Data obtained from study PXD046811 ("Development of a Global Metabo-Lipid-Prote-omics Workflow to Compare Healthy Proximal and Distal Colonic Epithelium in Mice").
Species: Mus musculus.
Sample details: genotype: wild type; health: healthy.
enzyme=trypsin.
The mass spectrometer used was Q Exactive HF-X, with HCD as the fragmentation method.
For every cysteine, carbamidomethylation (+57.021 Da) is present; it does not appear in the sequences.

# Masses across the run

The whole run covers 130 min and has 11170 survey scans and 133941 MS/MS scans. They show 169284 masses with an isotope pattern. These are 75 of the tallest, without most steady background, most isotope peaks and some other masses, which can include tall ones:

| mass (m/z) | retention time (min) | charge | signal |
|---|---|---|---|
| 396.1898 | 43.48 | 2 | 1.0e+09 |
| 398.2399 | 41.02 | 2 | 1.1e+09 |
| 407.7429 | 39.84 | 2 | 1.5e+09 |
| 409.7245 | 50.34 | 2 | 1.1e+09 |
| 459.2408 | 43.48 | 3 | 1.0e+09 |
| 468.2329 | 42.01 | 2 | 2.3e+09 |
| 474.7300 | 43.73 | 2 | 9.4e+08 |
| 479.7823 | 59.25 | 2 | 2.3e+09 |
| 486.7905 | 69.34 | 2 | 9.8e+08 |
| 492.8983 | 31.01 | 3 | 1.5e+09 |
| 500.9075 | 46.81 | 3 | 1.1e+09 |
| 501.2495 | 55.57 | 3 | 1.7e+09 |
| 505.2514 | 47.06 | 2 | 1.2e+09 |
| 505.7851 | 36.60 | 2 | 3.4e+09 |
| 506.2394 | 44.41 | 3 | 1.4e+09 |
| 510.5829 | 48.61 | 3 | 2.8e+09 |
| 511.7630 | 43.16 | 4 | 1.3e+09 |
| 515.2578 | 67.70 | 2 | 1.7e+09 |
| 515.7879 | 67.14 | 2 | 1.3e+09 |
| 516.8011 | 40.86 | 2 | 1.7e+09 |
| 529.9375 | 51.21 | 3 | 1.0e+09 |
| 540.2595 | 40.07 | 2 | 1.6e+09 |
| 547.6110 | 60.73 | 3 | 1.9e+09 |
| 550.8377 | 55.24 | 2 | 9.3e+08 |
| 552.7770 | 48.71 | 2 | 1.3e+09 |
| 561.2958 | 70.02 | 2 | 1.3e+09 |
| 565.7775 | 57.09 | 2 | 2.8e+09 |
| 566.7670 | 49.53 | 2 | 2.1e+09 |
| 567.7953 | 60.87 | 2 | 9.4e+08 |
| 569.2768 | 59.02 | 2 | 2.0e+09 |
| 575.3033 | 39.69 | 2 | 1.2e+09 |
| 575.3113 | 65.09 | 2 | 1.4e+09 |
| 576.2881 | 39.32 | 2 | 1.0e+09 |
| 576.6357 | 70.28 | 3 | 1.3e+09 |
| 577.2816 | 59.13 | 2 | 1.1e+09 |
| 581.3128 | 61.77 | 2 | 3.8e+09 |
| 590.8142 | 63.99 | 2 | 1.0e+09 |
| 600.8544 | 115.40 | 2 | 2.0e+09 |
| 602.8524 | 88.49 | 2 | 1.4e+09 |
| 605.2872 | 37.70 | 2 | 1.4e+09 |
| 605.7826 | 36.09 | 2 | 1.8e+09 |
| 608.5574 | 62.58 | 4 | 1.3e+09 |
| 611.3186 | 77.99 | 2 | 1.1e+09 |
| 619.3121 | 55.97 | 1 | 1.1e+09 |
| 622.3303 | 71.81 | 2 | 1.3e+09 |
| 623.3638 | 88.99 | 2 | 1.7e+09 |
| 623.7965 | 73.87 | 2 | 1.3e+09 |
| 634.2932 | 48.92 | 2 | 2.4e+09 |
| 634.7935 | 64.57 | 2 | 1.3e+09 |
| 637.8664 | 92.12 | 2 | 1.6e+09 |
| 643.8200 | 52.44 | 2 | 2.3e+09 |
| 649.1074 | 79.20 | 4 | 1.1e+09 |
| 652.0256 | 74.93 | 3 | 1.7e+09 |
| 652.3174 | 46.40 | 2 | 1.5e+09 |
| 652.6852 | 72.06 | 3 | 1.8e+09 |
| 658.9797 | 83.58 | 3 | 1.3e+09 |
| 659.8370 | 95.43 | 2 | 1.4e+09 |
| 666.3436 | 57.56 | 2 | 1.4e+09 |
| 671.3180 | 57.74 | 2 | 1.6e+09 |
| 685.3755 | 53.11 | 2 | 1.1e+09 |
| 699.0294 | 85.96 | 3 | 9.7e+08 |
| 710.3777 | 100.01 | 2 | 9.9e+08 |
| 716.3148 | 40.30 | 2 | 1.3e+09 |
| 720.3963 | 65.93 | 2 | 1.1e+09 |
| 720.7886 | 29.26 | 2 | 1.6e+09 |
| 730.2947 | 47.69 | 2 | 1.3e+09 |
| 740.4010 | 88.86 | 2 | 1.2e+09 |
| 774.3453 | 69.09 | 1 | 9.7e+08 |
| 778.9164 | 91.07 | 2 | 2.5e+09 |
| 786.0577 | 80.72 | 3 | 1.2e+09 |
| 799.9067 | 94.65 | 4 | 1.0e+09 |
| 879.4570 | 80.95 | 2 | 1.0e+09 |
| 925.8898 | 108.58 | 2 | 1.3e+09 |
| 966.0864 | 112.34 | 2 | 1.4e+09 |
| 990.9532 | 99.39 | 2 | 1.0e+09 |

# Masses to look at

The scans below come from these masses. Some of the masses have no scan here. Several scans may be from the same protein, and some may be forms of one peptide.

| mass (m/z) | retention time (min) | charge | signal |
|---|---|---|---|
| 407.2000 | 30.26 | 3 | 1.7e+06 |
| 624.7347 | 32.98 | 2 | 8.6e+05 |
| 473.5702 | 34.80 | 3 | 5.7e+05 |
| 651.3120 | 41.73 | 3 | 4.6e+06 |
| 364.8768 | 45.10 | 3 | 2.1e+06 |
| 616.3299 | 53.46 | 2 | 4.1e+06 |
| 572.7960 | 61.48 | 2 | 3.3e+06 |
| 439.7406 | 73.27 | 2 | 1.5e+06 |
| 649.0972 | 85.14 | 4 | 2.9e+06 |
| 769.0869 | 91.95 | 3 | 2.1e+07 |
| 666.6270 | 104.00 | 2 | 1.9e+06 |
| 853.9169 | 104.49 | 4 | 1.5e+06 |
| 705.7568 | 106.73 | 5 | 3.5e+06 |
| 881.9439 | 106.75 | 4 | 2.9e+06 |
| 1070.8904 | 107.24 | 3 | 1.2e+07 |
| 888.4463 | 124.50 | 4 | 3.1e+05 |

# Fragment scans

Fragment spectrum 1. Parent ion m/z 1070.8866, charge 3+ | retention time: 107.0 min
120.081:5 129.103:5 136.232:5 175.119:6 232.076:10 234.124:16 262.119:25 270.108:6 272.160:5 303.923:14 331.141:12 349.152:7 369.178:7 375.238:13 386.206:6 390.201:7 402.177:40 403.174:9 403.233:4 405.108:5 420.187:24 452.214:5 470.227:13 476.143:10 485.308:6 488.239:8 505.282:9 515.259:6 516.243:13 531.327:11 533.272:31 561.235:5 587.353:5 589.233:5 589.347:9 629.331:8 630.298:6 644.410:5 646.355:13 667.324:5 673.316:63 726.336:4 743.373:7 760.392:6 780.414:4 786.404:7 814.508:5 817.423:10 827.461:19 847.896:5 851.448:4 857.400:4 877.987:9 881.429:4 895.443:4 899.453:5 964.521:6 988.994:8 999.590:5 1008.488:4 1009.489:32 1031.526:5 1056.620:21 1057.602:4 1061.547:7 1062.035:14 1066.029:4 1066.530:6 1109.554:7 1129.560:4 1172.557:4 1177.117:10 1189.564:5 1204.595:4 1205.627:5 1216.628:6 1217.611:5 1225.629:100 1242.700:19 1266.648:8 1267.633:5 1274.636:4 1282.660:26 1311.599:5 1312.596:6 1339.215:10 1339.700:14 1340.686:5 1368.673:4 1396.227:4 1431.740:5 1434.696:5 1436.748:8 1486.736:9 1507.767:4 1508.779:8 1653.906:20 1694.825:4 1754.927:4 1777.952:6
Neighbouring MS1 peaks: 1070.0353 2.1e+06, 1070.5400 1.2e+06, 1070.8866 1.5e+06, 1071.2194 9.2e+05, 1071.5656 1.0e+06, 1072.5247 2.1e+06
Sequence: NFSAIINPPQACILAIGASEDKLIPADNEK at M+1, probable or NFSAIIN[Deamidated]PPQACILAIGASEDKLIPADNEK, outside chance
Either deamidation, or the instrument picked a heavier isotope.
Assignments under the best match:
390.201,y3
673.316,y6
786.404,y7
1486.736,y14
1177.117,y22^2+
1225.629,y23^2+
1282.660,y24^2+
1339.215,y25^2+
262.119,b2
349.152,b3
420.187,b4
533.272,b5
646.355,b6
760.392,b7
129.103,y1-H2O
505.282,y9-H2O^2+
1340.686,y12-H2O
1216.628,y23-H2O^2+
331.141,b3-H2O
402.177,b4-H2O
515.259,b5-H2O
516.243,b5-NH3
629.331,b6-NH3
743.373,b7-NH3
234.124,a2
232.076,AC internal
272.160,SAI internal
667.324,PPQACI internal
120.081,F immonium

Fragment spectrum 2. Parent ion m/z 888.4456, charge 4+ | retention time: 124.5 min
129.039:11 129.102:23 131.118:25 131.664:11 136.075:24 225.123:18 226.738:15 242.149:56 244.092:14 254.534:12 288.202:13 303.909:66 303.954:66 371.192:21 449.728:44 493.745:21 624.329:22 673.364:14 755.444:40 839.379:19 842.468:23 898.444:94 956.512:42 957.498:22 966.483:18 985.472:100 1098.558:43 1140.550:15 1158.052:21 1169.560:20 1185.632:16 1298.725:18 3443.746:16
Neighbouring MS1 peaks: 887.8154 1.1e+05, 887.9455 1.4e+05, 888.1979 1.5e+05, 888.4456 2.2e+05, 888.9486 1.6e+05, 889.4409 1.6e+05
Sequence: IQEYNVLLDTLSRAEEGYENLLSPSDMAHIK at M+2, uncertain
Assignments:
898.444,y8
449.728,y8^2+
985.472,y9
1098.558,y10
242.149,b2
371.192,b3
966.483,b17^2+
1169.560,b20^2+
129.102,y1-H2O
225.123,b2-NH3
956.512,b8-NH3
244.092,EN internal
136.075,Y immonium

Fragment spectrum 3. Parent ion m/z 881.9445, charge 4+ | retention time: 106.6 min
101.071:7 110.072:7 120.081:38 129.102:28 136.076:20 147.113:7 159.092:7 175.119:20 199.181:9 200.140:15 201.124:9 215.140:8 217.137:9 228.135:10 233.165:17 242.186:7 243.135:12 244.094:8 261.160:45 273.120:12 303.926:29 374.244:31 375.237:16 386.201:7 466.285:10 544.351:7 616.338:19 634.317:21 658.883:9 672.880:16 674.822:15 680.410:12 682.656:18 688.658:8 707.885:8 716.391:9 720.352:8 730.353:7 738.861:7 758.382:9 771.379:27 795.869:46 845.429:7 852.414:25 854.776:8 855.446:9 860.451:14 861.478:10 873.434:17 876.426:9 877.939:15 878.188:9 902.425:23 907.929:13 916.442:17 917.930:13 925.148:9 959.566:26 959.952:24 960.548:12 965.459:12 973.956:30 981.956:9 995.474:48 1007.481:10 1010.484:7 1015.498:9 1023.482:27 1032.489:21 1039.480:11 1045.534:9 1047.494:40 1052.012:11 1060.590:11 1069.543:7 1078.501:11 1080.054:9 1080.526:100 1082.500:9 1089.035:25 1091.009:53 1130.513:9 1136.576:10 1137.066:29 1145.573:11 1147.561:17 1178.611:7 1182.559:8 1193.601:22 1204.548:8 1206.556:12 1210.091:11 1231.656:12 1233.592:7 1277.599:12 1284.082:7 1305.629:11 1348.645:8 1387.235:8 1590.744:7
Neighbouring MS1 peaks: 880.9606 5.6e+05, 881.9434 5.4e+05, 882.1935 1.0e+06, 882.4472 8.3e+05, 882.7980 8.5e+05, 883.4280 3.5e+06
Sequence: KIKVDEFVTGNLSFDQINQAFDLMHSGDSIR, secure
Assignments:
175.119,y1
375.237,y3
634.317,y6
771.379,y7
902.425,y8
1015.498,y9
1130.513,y10
1277.599,y11
1348.645,y12
674.822,y12^2+
738.861,y13^2+
1590.744,y14
795.869,y14^2+
852.414,y15^2+
916.442,y16^2+
973.956,y17^2+
1047.494,y18^2+
1091.009,y19^2+
1147.561,y20^2+
1204.548,y21^2+
242.186,b2
959.566,b8
1060.590,b9
1231.656,b11
616.338,b11^2+
672.880,b12^2+
716.391,b13^2+
907.929,y16-NH3^2+
965.459,y17-NH3^2+
1082.500,y19-NH3^2+
707.885,b13-NH3^2+
1080.054,b19-H2O^2+
273.120,TGN internal
101.071,Q immonium
110.072,H immonium
120.081,F immonium

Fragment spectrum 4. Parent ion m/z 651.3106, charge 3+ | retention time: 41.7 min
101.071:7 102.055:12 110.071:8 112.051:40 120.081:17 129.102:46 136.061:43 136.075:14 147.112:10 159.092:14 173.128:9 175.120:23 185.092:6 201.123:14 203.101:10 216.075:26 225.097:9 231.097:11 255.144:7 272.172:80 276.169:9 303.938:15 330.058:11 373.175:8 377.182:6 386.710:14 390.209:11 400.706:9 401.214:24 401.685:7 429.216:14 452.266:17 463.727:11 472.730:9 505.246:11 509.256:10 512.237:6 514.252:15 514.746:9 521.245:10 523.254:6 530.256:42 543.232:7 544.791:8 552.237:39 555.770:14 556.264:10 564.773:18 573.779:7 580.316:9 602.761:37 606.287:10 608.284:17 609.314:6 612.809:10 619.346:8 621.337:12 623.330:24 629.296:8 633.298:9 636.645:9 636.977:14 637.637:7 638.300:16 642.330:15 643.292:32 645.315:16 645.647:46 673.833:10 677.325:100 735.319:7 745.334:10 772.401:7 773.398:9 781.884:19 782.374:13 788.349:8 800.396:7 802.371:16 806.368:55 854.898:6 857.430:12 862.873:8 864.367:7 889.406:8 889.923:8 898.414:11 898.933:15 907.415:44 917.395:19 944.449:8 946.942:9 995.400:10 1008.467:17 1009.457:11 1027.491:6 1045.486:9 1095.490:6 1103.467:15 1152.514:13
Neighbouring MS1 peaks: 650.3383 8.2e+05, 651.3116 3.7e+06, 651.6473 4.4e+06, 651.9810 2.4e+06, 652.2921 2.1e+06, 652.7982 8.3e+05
Sequence: KVSHQGYGSTTEFEEPR, secure
Assignments:
175.120,y1
272.172,y2
401.214,y3
530.256,y4
677.325,y5
806.368,y6
907.415,y7
1008.467,y8
1095.490,y9
1152.514,y10
862.873,y15^2+
452.266,b4
580.316,b5
800.396,b7
400.706,b7^2+
857.430,b8
429.216,b8^2+
944.449,b9
472.730,b9^2+
1045.486,b10
523.254,b10^2+
573.779,b11^2+
638.300,b12^2+
889.406,b16^2+
255.144,y2-NH3
512.237,y4-H2O
788.349,y6-H2O
463.727,b9-H2O^2+
1027.491,b10-H2O
514.252,b10-H2O^2+
514.746,b10-NH3^2+
564.773,b11-H2O^2+
629.296,b12-H2O^2+
645.315,p-H2O^3+
185.092,TT-H2O internal
203.101,TT internal
225.097,SH internal
231.097,TE internal
101.071,Q immonium
102.055,E immonium
110.071,H immonium
120.081,F immonium
136.075,Y immonium

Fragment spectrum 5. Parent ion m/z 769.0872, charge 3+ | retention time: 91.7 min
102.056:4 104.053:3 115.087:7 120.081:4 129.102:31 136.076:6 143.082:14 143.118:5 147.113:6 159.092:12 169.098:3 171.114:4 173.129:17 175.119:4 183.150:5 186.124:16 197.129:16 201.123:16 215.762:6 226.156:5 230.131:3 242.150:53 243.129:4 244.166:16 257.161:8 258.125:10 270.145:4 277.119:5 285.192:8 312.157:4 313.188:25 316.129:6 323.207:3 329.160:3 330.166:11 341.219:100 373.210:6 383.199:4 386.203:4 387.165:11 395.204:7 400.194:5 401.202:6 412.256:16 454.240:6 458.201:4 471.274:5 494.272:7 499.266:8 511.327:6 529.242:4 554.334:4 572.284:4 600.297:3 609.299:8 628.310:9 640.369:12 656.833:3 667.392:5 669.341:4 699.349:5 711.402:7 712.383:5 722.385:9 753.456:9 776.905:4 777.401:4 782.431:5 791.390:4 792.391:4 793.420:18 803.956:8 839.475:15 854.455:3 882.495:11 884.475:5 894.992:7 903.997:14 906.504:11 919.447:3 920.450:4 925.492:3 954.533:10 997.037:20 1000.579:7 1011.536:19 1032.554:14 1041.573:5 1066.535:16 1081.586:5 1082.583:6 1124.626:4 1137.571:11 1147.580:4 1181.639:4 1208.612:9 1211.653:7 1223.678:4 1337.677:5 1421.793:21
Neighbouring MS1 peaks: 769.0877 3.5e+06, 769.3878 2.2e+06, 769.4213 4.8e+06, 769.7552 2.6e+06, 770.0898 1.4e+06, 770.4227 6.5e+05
Sequence: AAVAWEAGKPLSIEEIEVAPPK, secure
Assignments:
147.113,y1
244.166,y2
341.219,y3
171.114,y3^2+
412.256,y4
511.327,y5
640.369,y6
753.456,y7
882.495,y8
1011.536,y9
1124.626,y10
1211.653,y11
1421.793,y13
711.402,y13^2+
803.956,y15^2+
839.475,y16^2+
903.997,y17^2+
997.037,y18^2+
1032.554,y19^2+
143.082,b2
242.150,b3
313.188,b4
499.266,b5
628.310,b6
699.349,b7
1181.639,b12
712.383,b14^2+
776.905,b15^2+
129.102,y1-H2O
226.156,y2-H2O
323.207,y3-H2O
894.992,y17-H2O^2+
115.087,a2
285.192,a4
471.274,a5
169.098,AP internal
173.129,LS-CO internal
186.124,GK internal
201.123,LS internal
230.131,AW-CO internal
257.161,AGK internal
258.125,AW internal
312.157,SIE-H2O internal
316.129,WE internal
330.166,SIE internal
386.203,EAGK internal
387.165,AWE internal
458.201,AWEA internal
102.056,E immonium
159.092,W immonium
777.401,b15^2+ 13C

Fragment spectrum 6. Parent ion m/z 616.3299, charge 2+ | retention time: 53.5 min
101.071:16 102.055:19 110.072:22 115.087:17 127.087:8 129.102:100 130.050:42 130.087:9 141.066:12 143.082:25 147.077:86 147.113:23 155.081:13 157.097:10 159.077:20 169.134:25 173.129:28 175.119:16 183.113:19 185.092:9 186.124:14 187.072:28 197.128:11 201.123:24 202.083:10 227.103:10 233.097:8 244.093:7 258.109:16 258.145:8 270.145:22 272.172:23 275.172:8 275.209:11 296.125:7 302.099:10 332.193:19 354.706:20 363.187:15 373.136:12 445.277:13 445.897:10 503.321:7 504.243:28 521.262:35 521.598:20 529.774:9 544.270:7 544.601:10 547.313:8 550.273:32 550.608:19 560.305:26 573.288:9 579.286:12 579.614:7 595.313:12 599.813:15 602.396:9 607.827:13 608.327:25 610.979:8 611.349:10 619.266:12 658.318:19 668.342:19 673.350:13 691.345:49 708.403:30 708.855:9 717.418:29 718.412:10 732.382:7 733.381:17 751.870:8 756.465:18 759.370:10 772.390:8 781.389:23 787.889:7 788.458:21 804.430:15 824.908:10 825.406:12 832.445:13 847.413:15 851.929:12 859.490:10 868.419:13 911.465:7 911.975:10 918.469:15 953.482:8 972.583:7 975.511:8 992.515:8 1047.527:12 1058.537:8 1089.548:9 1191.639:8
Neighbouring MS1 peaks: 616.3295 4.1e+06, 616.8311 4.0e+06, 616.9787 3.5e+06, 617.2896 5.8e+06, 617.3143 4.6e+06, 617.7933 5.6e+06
Sequence: KEQEEKAEIK, probable
Assignments:
147.113,y1
717.418,y6
258.145,b2
772.390,b6
129.102,y1-H2O
130.087,y1-NH3
825.406,b7-H2O
607.827,p-NH3^2+
101.071,Q immonium
102.055,E immonium

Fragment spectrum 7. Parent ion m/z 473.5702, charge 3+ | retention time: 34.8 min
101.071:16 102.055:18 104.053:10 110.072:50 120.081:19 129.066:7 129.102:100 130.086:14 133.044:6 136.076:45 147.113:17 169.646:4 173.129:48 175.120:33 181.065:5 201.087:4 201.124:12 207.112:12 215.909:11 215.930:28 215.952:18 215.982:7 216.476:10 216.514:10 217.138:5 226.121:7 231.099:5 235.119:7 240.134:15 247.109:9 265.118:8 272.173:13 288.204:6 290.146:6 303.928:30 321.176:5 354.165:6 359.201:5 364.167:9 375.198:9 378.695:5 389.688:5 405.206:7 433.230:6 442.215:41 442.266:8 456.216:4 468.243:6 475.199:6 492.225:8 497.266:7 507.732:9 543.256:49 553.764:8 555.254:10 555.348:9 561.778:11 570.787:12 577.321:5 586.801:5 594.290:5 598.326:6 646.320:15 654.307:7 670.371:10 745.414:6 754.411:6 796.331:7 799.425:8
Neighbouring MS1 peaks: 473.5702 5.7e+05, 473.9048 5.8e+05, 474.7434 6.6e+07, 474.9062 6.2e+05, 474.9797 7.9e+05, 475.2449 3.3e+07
Sequence: KAIEIDEQQGCK, probable
Assignments:
147.113,y1
364.167,y3
492.225,y4
442.266,b4
555.348,b5
670.371,b6
799.425,b7
129.102,y1-H2O
130.086,y1-NH3
475.199,y4-NH3
101.071,Q immonium
102.055,E immonium
133.044,C(cam) immonium

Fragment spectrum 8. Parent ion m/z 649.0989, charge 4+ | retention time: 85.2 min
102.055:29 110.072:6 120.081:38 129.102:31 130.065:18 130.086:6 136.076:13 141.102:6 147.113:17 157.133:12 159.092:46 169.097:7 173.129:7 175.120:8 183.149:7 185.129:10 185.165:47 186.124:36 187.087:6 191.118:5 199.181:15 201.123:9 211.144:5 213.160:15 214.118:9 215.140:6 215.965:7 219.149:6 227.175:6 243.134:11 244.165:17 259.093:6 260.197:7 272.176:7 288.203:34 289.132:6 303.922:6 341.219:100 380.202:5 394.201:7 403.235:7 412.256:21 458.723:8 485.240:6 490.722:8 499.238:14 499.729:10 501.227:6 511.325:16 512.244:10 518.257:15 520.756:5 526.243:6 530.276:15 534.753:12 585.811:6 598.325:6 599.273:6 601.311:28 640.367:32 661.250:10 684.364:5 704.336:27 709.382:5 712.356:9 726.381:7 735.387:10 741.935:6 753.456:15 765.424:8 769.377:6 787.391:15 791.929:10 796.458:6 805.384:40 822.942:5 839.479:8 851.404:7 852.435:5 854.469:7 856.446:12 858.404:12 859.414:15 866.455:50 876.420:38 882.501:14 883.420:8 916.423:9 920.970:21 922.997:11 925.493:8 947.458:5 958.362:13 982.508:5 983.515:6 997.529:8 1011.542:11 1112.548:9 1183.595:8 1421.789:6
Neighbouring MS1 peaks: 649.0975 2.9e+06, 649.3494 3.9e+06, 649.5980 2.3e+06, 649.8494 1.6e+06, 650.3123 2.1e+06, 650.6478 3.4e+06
Against scan 5, this peptide measures about 288.13 Da heavier. The peaks in common include that scan's y4, y5, y6, y7, y8, y9, y13 and y16^2+. Moved by the same mass, divided by the ion's charge: that scan's b3 to 530.276 (b5 here), b4 to 601.311 (b6 here), b5 to 787.391 (b7 here), b6 to 916.423 (b8 here), b14^2+ to 856.446 (b16^2+ here).
Sequence: CKAAVAWEAGKPLSIEEIEVAPPK, secure
Assignments:
147.113,y1
244.165,y2
341.219,y3
412.256,y4
511.325,y5
640.367,y6
753.456,y7
882.501,y8
1011.542,y9
1421.789,y13
839.479,y16^2+
289.132,b2
530.276,b5
601.311,b6
787.391,b7
394.201,b7^2+
916.423,b8
458.723,b8^2+
735.387,b14^2+
791.929,b15^2+
856.446,b16^2+
920.970,b17^2+
129.102,y1-H2O
130.086,y1-NH3
769.377,b7-H2O
485.240,b9-H2O^2+
726.381,b14-H2O^2+
102.055,E immonium
159.092,W immonium
Probable second peptide in the scan: FAGHWLGNNAATWDDLR (3+), giving y1 175.120, y2 288.203, y4 518.257, b5 599.273, y5 704.336, b6 712.356, y6 805.384, y7 876.420, b8 883.420, y8 947.458

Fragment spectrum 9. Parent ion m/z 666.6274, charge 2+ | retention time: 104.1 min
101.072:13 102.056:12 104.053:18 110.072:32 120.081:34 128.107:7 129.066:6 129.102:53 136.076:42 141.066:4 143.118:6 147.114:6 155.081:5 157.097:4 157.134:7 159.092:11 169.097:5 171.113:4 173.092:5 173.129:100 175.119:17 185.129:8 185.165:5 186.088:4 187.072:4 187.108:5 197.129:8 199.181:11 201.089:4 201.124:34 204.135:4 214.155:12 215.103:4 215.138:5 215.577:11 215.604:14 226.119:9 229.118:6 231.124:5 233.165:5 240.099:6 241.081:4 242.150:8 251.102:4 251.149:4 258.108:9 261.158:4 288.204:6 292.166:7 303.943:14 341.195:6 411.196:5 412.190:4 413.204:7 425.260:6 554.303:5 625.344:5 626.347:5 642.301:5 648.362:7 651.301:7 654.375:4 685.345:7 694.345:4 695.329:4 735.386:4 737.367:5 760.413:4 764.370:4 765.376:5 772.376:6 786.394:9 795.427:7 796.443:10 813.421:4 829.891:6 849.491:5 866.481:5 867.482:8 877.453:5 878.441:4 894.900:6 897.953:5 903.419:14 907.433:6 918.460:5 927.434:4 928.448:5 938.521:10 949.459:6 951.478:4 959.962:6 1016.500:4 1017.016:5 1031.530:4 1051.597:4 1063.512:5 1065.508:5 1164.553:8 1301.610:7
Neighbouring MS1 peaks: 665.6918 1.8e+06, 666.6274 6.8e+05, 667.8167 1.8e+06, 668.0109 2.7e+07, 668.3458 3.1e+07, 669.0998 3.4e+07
Sequence: unknown

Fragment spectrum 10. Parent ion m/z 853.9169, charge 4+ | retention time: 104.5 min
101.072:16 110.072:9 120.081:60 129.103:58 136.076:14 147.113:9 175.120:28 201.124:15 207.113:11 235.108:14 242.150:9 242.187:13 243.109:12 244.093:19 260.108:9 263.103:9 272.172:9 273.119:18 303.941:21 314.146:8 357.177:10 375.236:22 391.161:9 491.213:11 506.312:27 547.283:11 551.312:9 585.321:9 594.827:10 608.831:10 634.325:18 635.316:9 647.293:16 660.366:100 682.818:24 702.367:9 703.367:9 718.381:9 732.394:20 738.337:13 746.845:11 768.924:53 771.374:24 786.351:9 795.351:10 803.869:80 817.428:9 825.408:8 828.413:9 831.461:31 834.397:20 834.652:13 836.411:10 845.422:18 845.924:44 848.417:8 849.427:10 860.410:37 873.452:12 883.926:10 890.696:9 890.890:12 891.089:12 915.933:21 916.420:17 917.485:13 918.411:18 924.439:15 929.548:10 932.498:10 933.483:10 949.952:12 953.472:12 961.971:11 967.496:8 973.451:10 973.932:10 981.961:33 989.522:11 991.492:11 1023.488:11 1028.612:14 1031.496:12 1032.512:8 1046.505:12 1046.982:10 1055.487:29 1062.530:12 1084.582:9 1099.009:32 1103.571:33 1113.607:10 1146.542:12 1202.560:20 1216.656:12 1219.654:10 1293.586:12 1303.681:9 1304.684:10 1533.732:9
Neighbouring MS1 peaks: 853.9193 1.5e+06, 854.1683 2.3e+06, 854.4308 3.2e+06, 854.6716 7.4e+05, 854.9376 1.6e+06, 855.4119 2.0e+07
Against scan 3, this peptide measures about 112.11 Da lighter. Shared peaks include scan 3's y1, y3, y6 and y7. Shifted by that mass, divided by the ion's charge: that scan's y13^2+ to 682.818 (y12^2+ here).
Sequence: IKVDEFVTGNLSFDQINQAFDLM[Oxidation]HSGDSIR, secure
Assignments:
175.120,y1
375.236,y3
547.283,y5
634.325,y6
771.374,y7
918.411,y8
1031.496,y9
1293.586,y11
647.293,y11^2+
682.818,y12^2+
746.845,y13^2+
803.869,y14^2+
860.410,y15^2+
924.439,y16^2+
981.961,y17^2+
1055.487,y18^2+
1099.009,y19^2+
242.187,b2
585.321,b5
732.394,b6
831.461,b7
932.498,b8
989.522,b9
1103.571,b10
1216.656,b11
608.831,b11^2+
1303.681,b12
967.496,y9-CH4SO
738.337,y13-NH3^2+
795.351,y14-NH3^2+
828.413,y15-CH4SO^2+
915.933,y16-NH3^2+
949.952,y17-CH4SO^2+
973.451,y17-NH3^2+
1023.488,y18-CH4SO^2+
1046.982,y18-NH3^2+
849.427,p-H2O^4+
201.124,VT internal
207.113,SF-CO internal
235.108,SF internal
242.150,QI internal
243.109,NQ internal
244.093,DQ internal
263.103,FD internal
273.119,TGN internal
314.146,NQA internal
357.177,DQI internal
391.161,FDQ internal
491.213,VDEF internal
101.072,Q immonium
110.072,H immonium
120.081,F immonium
1304.684,b12 13C

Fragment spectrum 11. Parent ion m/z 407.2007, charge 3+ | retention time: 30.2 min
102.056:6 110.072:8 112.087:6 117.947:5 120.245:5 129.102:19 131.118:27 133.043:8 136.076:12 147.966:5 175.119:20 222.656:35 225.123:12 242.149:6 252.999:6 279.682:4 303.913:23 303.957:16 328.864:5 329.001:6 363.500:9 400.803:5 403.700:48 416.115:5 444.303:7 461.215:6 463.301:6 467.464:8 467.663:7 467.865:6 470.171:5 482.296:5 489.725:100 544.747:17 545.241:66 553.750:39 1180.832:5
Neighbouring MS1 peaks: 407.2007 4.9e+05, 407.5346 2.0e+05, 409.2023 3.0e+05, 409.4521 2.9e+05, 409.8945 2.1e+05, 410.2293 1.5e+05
Sequence: LQGDCSDLRR, secure
Assignments:
175.119,y1
444.303,y3
222.656,y3^2+
403.700,y6^2+
461.215,y7^2+
489.725,y8^2+
553.750,y9^2+
242.149,b2
544.747,y9-H2O^2+
545.241,y9-NH3^2+
225.123,b2-NH3
112.087,R-NH3 immonium
133.043,C(cam) immonium

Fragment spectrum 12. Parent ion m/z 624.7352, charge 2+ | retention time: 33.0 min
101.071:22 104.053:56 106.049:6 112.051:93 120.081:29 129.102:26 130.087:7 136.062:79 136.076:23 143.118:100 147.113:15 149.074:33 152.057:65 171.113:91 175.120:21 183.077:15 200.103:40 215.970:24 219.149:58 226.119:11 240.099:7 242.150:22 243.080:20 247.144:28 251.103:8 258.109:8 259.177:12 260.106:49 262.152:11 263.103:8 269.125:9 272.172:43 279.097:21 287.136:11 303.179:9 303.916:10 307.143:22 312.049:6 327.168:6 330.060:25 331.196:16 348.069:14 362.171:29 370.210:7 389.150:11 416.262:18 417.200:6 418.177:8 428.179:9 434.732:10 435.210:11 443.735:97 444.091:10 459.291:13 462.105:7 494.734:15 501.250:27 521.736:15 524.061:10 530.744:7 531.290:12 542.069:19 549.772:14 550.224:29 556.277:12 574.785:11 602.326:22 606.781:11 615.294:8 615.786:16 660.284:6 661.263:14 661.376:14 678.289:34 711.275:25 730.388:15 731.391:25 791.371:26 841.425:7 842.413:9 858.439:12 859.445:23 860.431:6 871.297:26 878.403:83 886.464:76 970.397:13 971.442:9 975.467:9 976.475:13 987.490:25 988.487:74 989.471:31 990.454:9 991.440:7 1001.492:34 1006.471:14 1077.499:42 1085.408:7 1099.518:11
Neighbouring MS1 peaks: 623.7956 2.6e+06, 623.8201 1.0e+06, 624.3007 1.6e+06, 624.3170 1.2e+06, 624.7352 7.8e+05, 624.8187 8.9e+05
Sequence: YDVCSCSDSR, probable
Assignments:
175.120,y1
262.152,y2
711.275,y6
871.297,y7
1085.408,y9
279.097,b2
251.103,a2
136.076,Y immonium
Probable second peptide in the scan: MQEQQADLQR (2+), giving b2 260.106, y2 303.179, b3 389.150, y3 416.262, y4 531.290, y5 602.326, y6 730.388, y8 987.490

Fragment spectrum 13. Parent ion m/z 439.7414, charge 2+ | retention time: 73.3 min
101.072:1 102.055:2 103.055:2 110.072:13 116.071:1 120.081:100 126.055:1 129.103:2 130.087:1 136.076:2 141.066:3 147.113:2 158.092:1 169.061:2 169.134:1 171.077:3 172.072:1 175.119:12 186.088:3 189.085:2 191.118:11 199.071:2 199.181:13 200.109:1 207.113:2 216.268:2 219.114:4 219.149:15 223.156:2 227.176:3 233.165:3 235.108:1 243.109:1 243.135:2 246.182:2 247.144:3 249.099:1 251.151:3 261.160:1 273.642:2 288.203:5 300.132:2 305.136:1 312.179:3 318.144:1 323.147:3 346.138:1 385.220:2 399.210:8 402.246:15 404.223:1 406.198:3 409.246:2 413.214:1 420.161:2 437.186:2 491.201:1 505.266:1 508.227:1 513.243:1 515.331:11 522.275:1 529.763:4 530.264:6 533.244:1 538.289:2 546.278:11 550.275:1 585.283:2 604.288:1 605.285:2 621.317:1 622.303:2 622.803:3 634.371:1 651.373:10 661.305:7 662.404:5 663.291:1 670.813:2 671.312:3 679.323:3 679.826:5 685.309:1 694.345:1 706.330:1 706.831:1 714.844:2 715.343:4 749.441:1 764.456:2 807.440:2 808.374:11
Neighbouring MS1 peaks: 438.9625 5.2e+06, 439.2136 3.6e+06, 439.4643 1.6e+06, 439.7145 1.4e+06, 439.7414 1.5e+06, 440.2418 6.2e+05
Sequence: ESFLNLR, secure
Assignments:
175.119,y1
288.203,y2
402.246,y3
515.331,y4
662.404,y5
158.092,y1-NH3
385.220,y3-NH3
199.071,b2-H2O
346.138,b3-H2O
102.055,a1
189.085,a2
120.081,F immonium

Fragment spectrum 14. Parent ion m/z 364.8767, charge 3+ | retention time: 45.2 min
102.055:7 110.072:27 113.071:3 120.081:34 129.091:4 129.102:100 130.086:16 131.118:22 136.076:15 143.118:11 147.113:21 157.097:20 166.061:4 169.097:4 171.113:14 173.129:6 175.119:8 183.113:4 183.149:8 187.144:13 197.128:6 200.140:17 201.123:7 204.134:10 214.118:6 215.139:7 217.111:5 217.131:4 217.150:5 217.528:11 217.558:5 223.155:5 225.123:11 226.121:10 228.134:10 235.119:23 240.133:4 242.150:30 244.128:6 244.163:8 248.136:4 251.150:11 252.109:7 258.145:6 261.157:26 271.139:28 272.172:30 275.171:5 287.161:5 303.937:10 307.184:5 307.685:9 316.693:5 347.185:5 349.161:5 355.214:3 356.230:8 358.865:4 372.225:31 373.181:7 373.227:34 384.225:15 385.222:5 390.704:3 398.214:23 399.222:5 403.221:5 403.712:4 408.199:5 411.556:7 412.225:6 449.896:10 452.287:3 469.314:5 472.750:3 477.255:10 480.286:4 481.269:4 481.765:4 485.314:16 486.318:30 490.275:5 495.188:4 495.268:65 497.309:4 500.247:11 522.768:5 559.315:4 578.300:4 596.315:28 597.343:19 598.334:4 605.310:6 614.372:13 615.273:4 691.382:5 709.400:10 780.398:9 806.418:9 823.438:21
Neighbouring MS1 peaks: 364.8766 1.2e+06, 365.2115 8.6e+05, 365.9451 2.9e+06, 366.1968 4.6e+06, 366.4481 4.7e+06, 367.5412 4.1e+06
Sequence: IGVNLTPHNK, secure
Assignments:
147.113,y1
261.157,y2
398.214,y3
495.268,y4
248.136,y4^2+
596.315,y5
709.400,y6
823.438,y7
412.225,y7^2+
490.275,y9^2+
171.113,b2
384.225,b4
497.309,b5
129.102,y1-H2O
130.086,y1-NH3
244.128,y2-NH3
477.255,y4-H2O
578.300,y5-H2O
691.382,y6-H2O
806.418,y7-NH3
403.221,y7-H2O^2+
403.712,y7-NH3^2+
481.269,y9-H2O^2+
480.286,b5-NH3
143.118,a2
356.230,a4
469.314,a5
271.139,GVN internal
349.161,PHN internal
110.072,H immonium

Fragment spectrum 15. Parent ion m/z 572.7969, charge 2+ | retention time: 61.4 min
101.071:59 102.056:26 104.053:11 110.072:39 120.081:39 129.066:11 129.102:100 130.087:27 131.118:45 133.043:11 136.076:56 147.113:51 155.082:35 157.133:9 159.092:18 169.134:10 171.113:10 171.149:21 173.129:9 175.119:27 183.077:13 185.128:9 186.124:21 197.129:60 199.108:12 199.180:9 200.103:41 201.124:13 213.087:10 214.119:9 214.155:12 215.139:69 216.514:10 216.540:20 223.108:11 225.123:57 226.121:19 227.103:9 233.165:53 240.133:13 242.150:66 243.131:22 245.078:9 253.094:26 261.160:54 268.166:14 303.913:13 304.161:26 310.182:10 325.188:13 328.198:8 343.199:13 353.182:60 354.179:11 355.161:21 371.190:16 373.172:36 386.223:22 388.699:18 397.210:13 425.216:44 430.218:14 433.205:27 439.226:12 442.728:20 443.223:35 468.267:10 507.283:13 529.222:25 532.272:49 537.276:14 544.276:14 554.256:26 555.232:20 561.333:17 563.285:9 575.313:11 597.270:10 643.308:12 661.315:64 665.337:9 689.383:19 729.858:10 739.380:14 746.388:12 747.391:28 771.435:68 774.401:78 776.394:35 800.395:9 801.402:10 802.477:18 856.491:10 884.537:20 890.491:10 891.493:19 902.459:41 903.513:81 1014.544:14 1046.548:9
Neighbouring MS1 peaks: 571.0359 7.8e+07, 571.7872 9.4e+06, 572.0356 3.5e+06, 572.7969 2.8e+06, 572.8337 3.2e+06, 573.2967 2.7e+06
Sequence: ELQLEVEER, secure
Assignments:
175.119,y1
304.161,y2
433.205,y3
532.272,y4
661.315,y5
774.401,y6
902.459,y7
243.131,b2
371.190,b3
643.308,y5-H2O
442.728,y7-H2O^2+
443.223,y7-NH3^2+
225.123,b2-H2O
353.182,b3-H2O
102.056,a1
215.139,a2
343.199,a3
101.071,Q immonium

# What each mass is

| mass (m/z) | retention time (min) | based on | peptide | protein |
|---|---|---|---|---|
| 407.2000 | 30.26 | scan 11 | LQGDCSDLRR | Vwf |
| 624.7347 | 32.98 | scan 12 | YDVCSCSDSR | Vwf |
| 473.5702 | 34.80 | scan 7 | KAIEIDEQQGCK | Fgfr1op2 |
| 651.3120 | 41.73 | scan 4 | KVSHQGYGSTTEFEEPR | Lrpap1 |
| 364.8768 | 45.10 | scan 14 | IGVNLTPHNK | Pycr1 |
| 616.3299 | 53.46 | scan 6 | KEQEEKAEIK | Cdk11b |
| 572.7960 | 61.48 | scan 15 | ELQLEVEER | Gal |
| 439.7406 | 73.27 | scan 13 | ESFLNLR | Fgfr1op2 |
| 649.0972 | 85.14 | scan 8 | CKAAVAWEAGKPLSIEEIEVAPPK | Adh5 |
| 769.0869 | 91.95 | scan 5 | AAVAWEAGKPLSIEEIEVAPPK | Adh5 |
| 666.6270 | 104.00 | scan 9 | unassigned | - |
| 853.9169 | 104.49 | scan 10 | IKVDEFVTGNLSFDQINQAFDLM[Oxidation]HSGDSIR | Adh5 |
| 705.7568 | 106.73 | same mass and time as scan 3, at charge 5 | KIKVDEFVTGNLSFDQINQAFDLMHSGDSIR | Adh5 |
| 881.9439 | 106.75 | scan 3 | KIKVDEFVTGNLSFDQINQAFDLMHSGDSIR | Adh5 |
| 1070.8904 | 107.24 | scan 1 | NFSAIINPPQACILAIGASEDKLIPADNEK at M+1 | Dlat |
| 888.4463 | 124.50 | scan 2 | IQEYNVLLDTLSRAEEGYENLLSPSDMAHIK at M+2 (uncertain) | Lrpap1, if the peptide is right |

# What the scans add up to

- Scans 3, 5, 8 and 10: 4 peptides of Alcohol dehydrogenase class-3 (Adh5, P28474). These scans cover residues 8-31 and 339-369 of its 374 residues.
- Scans 7 and 13: 2 peptides of FGFR1 oncogene partner 2 homolog (Fgfr1op2, Q9CRA9). These scans cover residues 188-199 and 223-229 of its 253 residues.
- Scans 11 and 12: 2 peptides of von Willebrand factor (Vwf, Q8CIZ8). These scans cover residues 555-564 and 610-619 of its 2813 residues.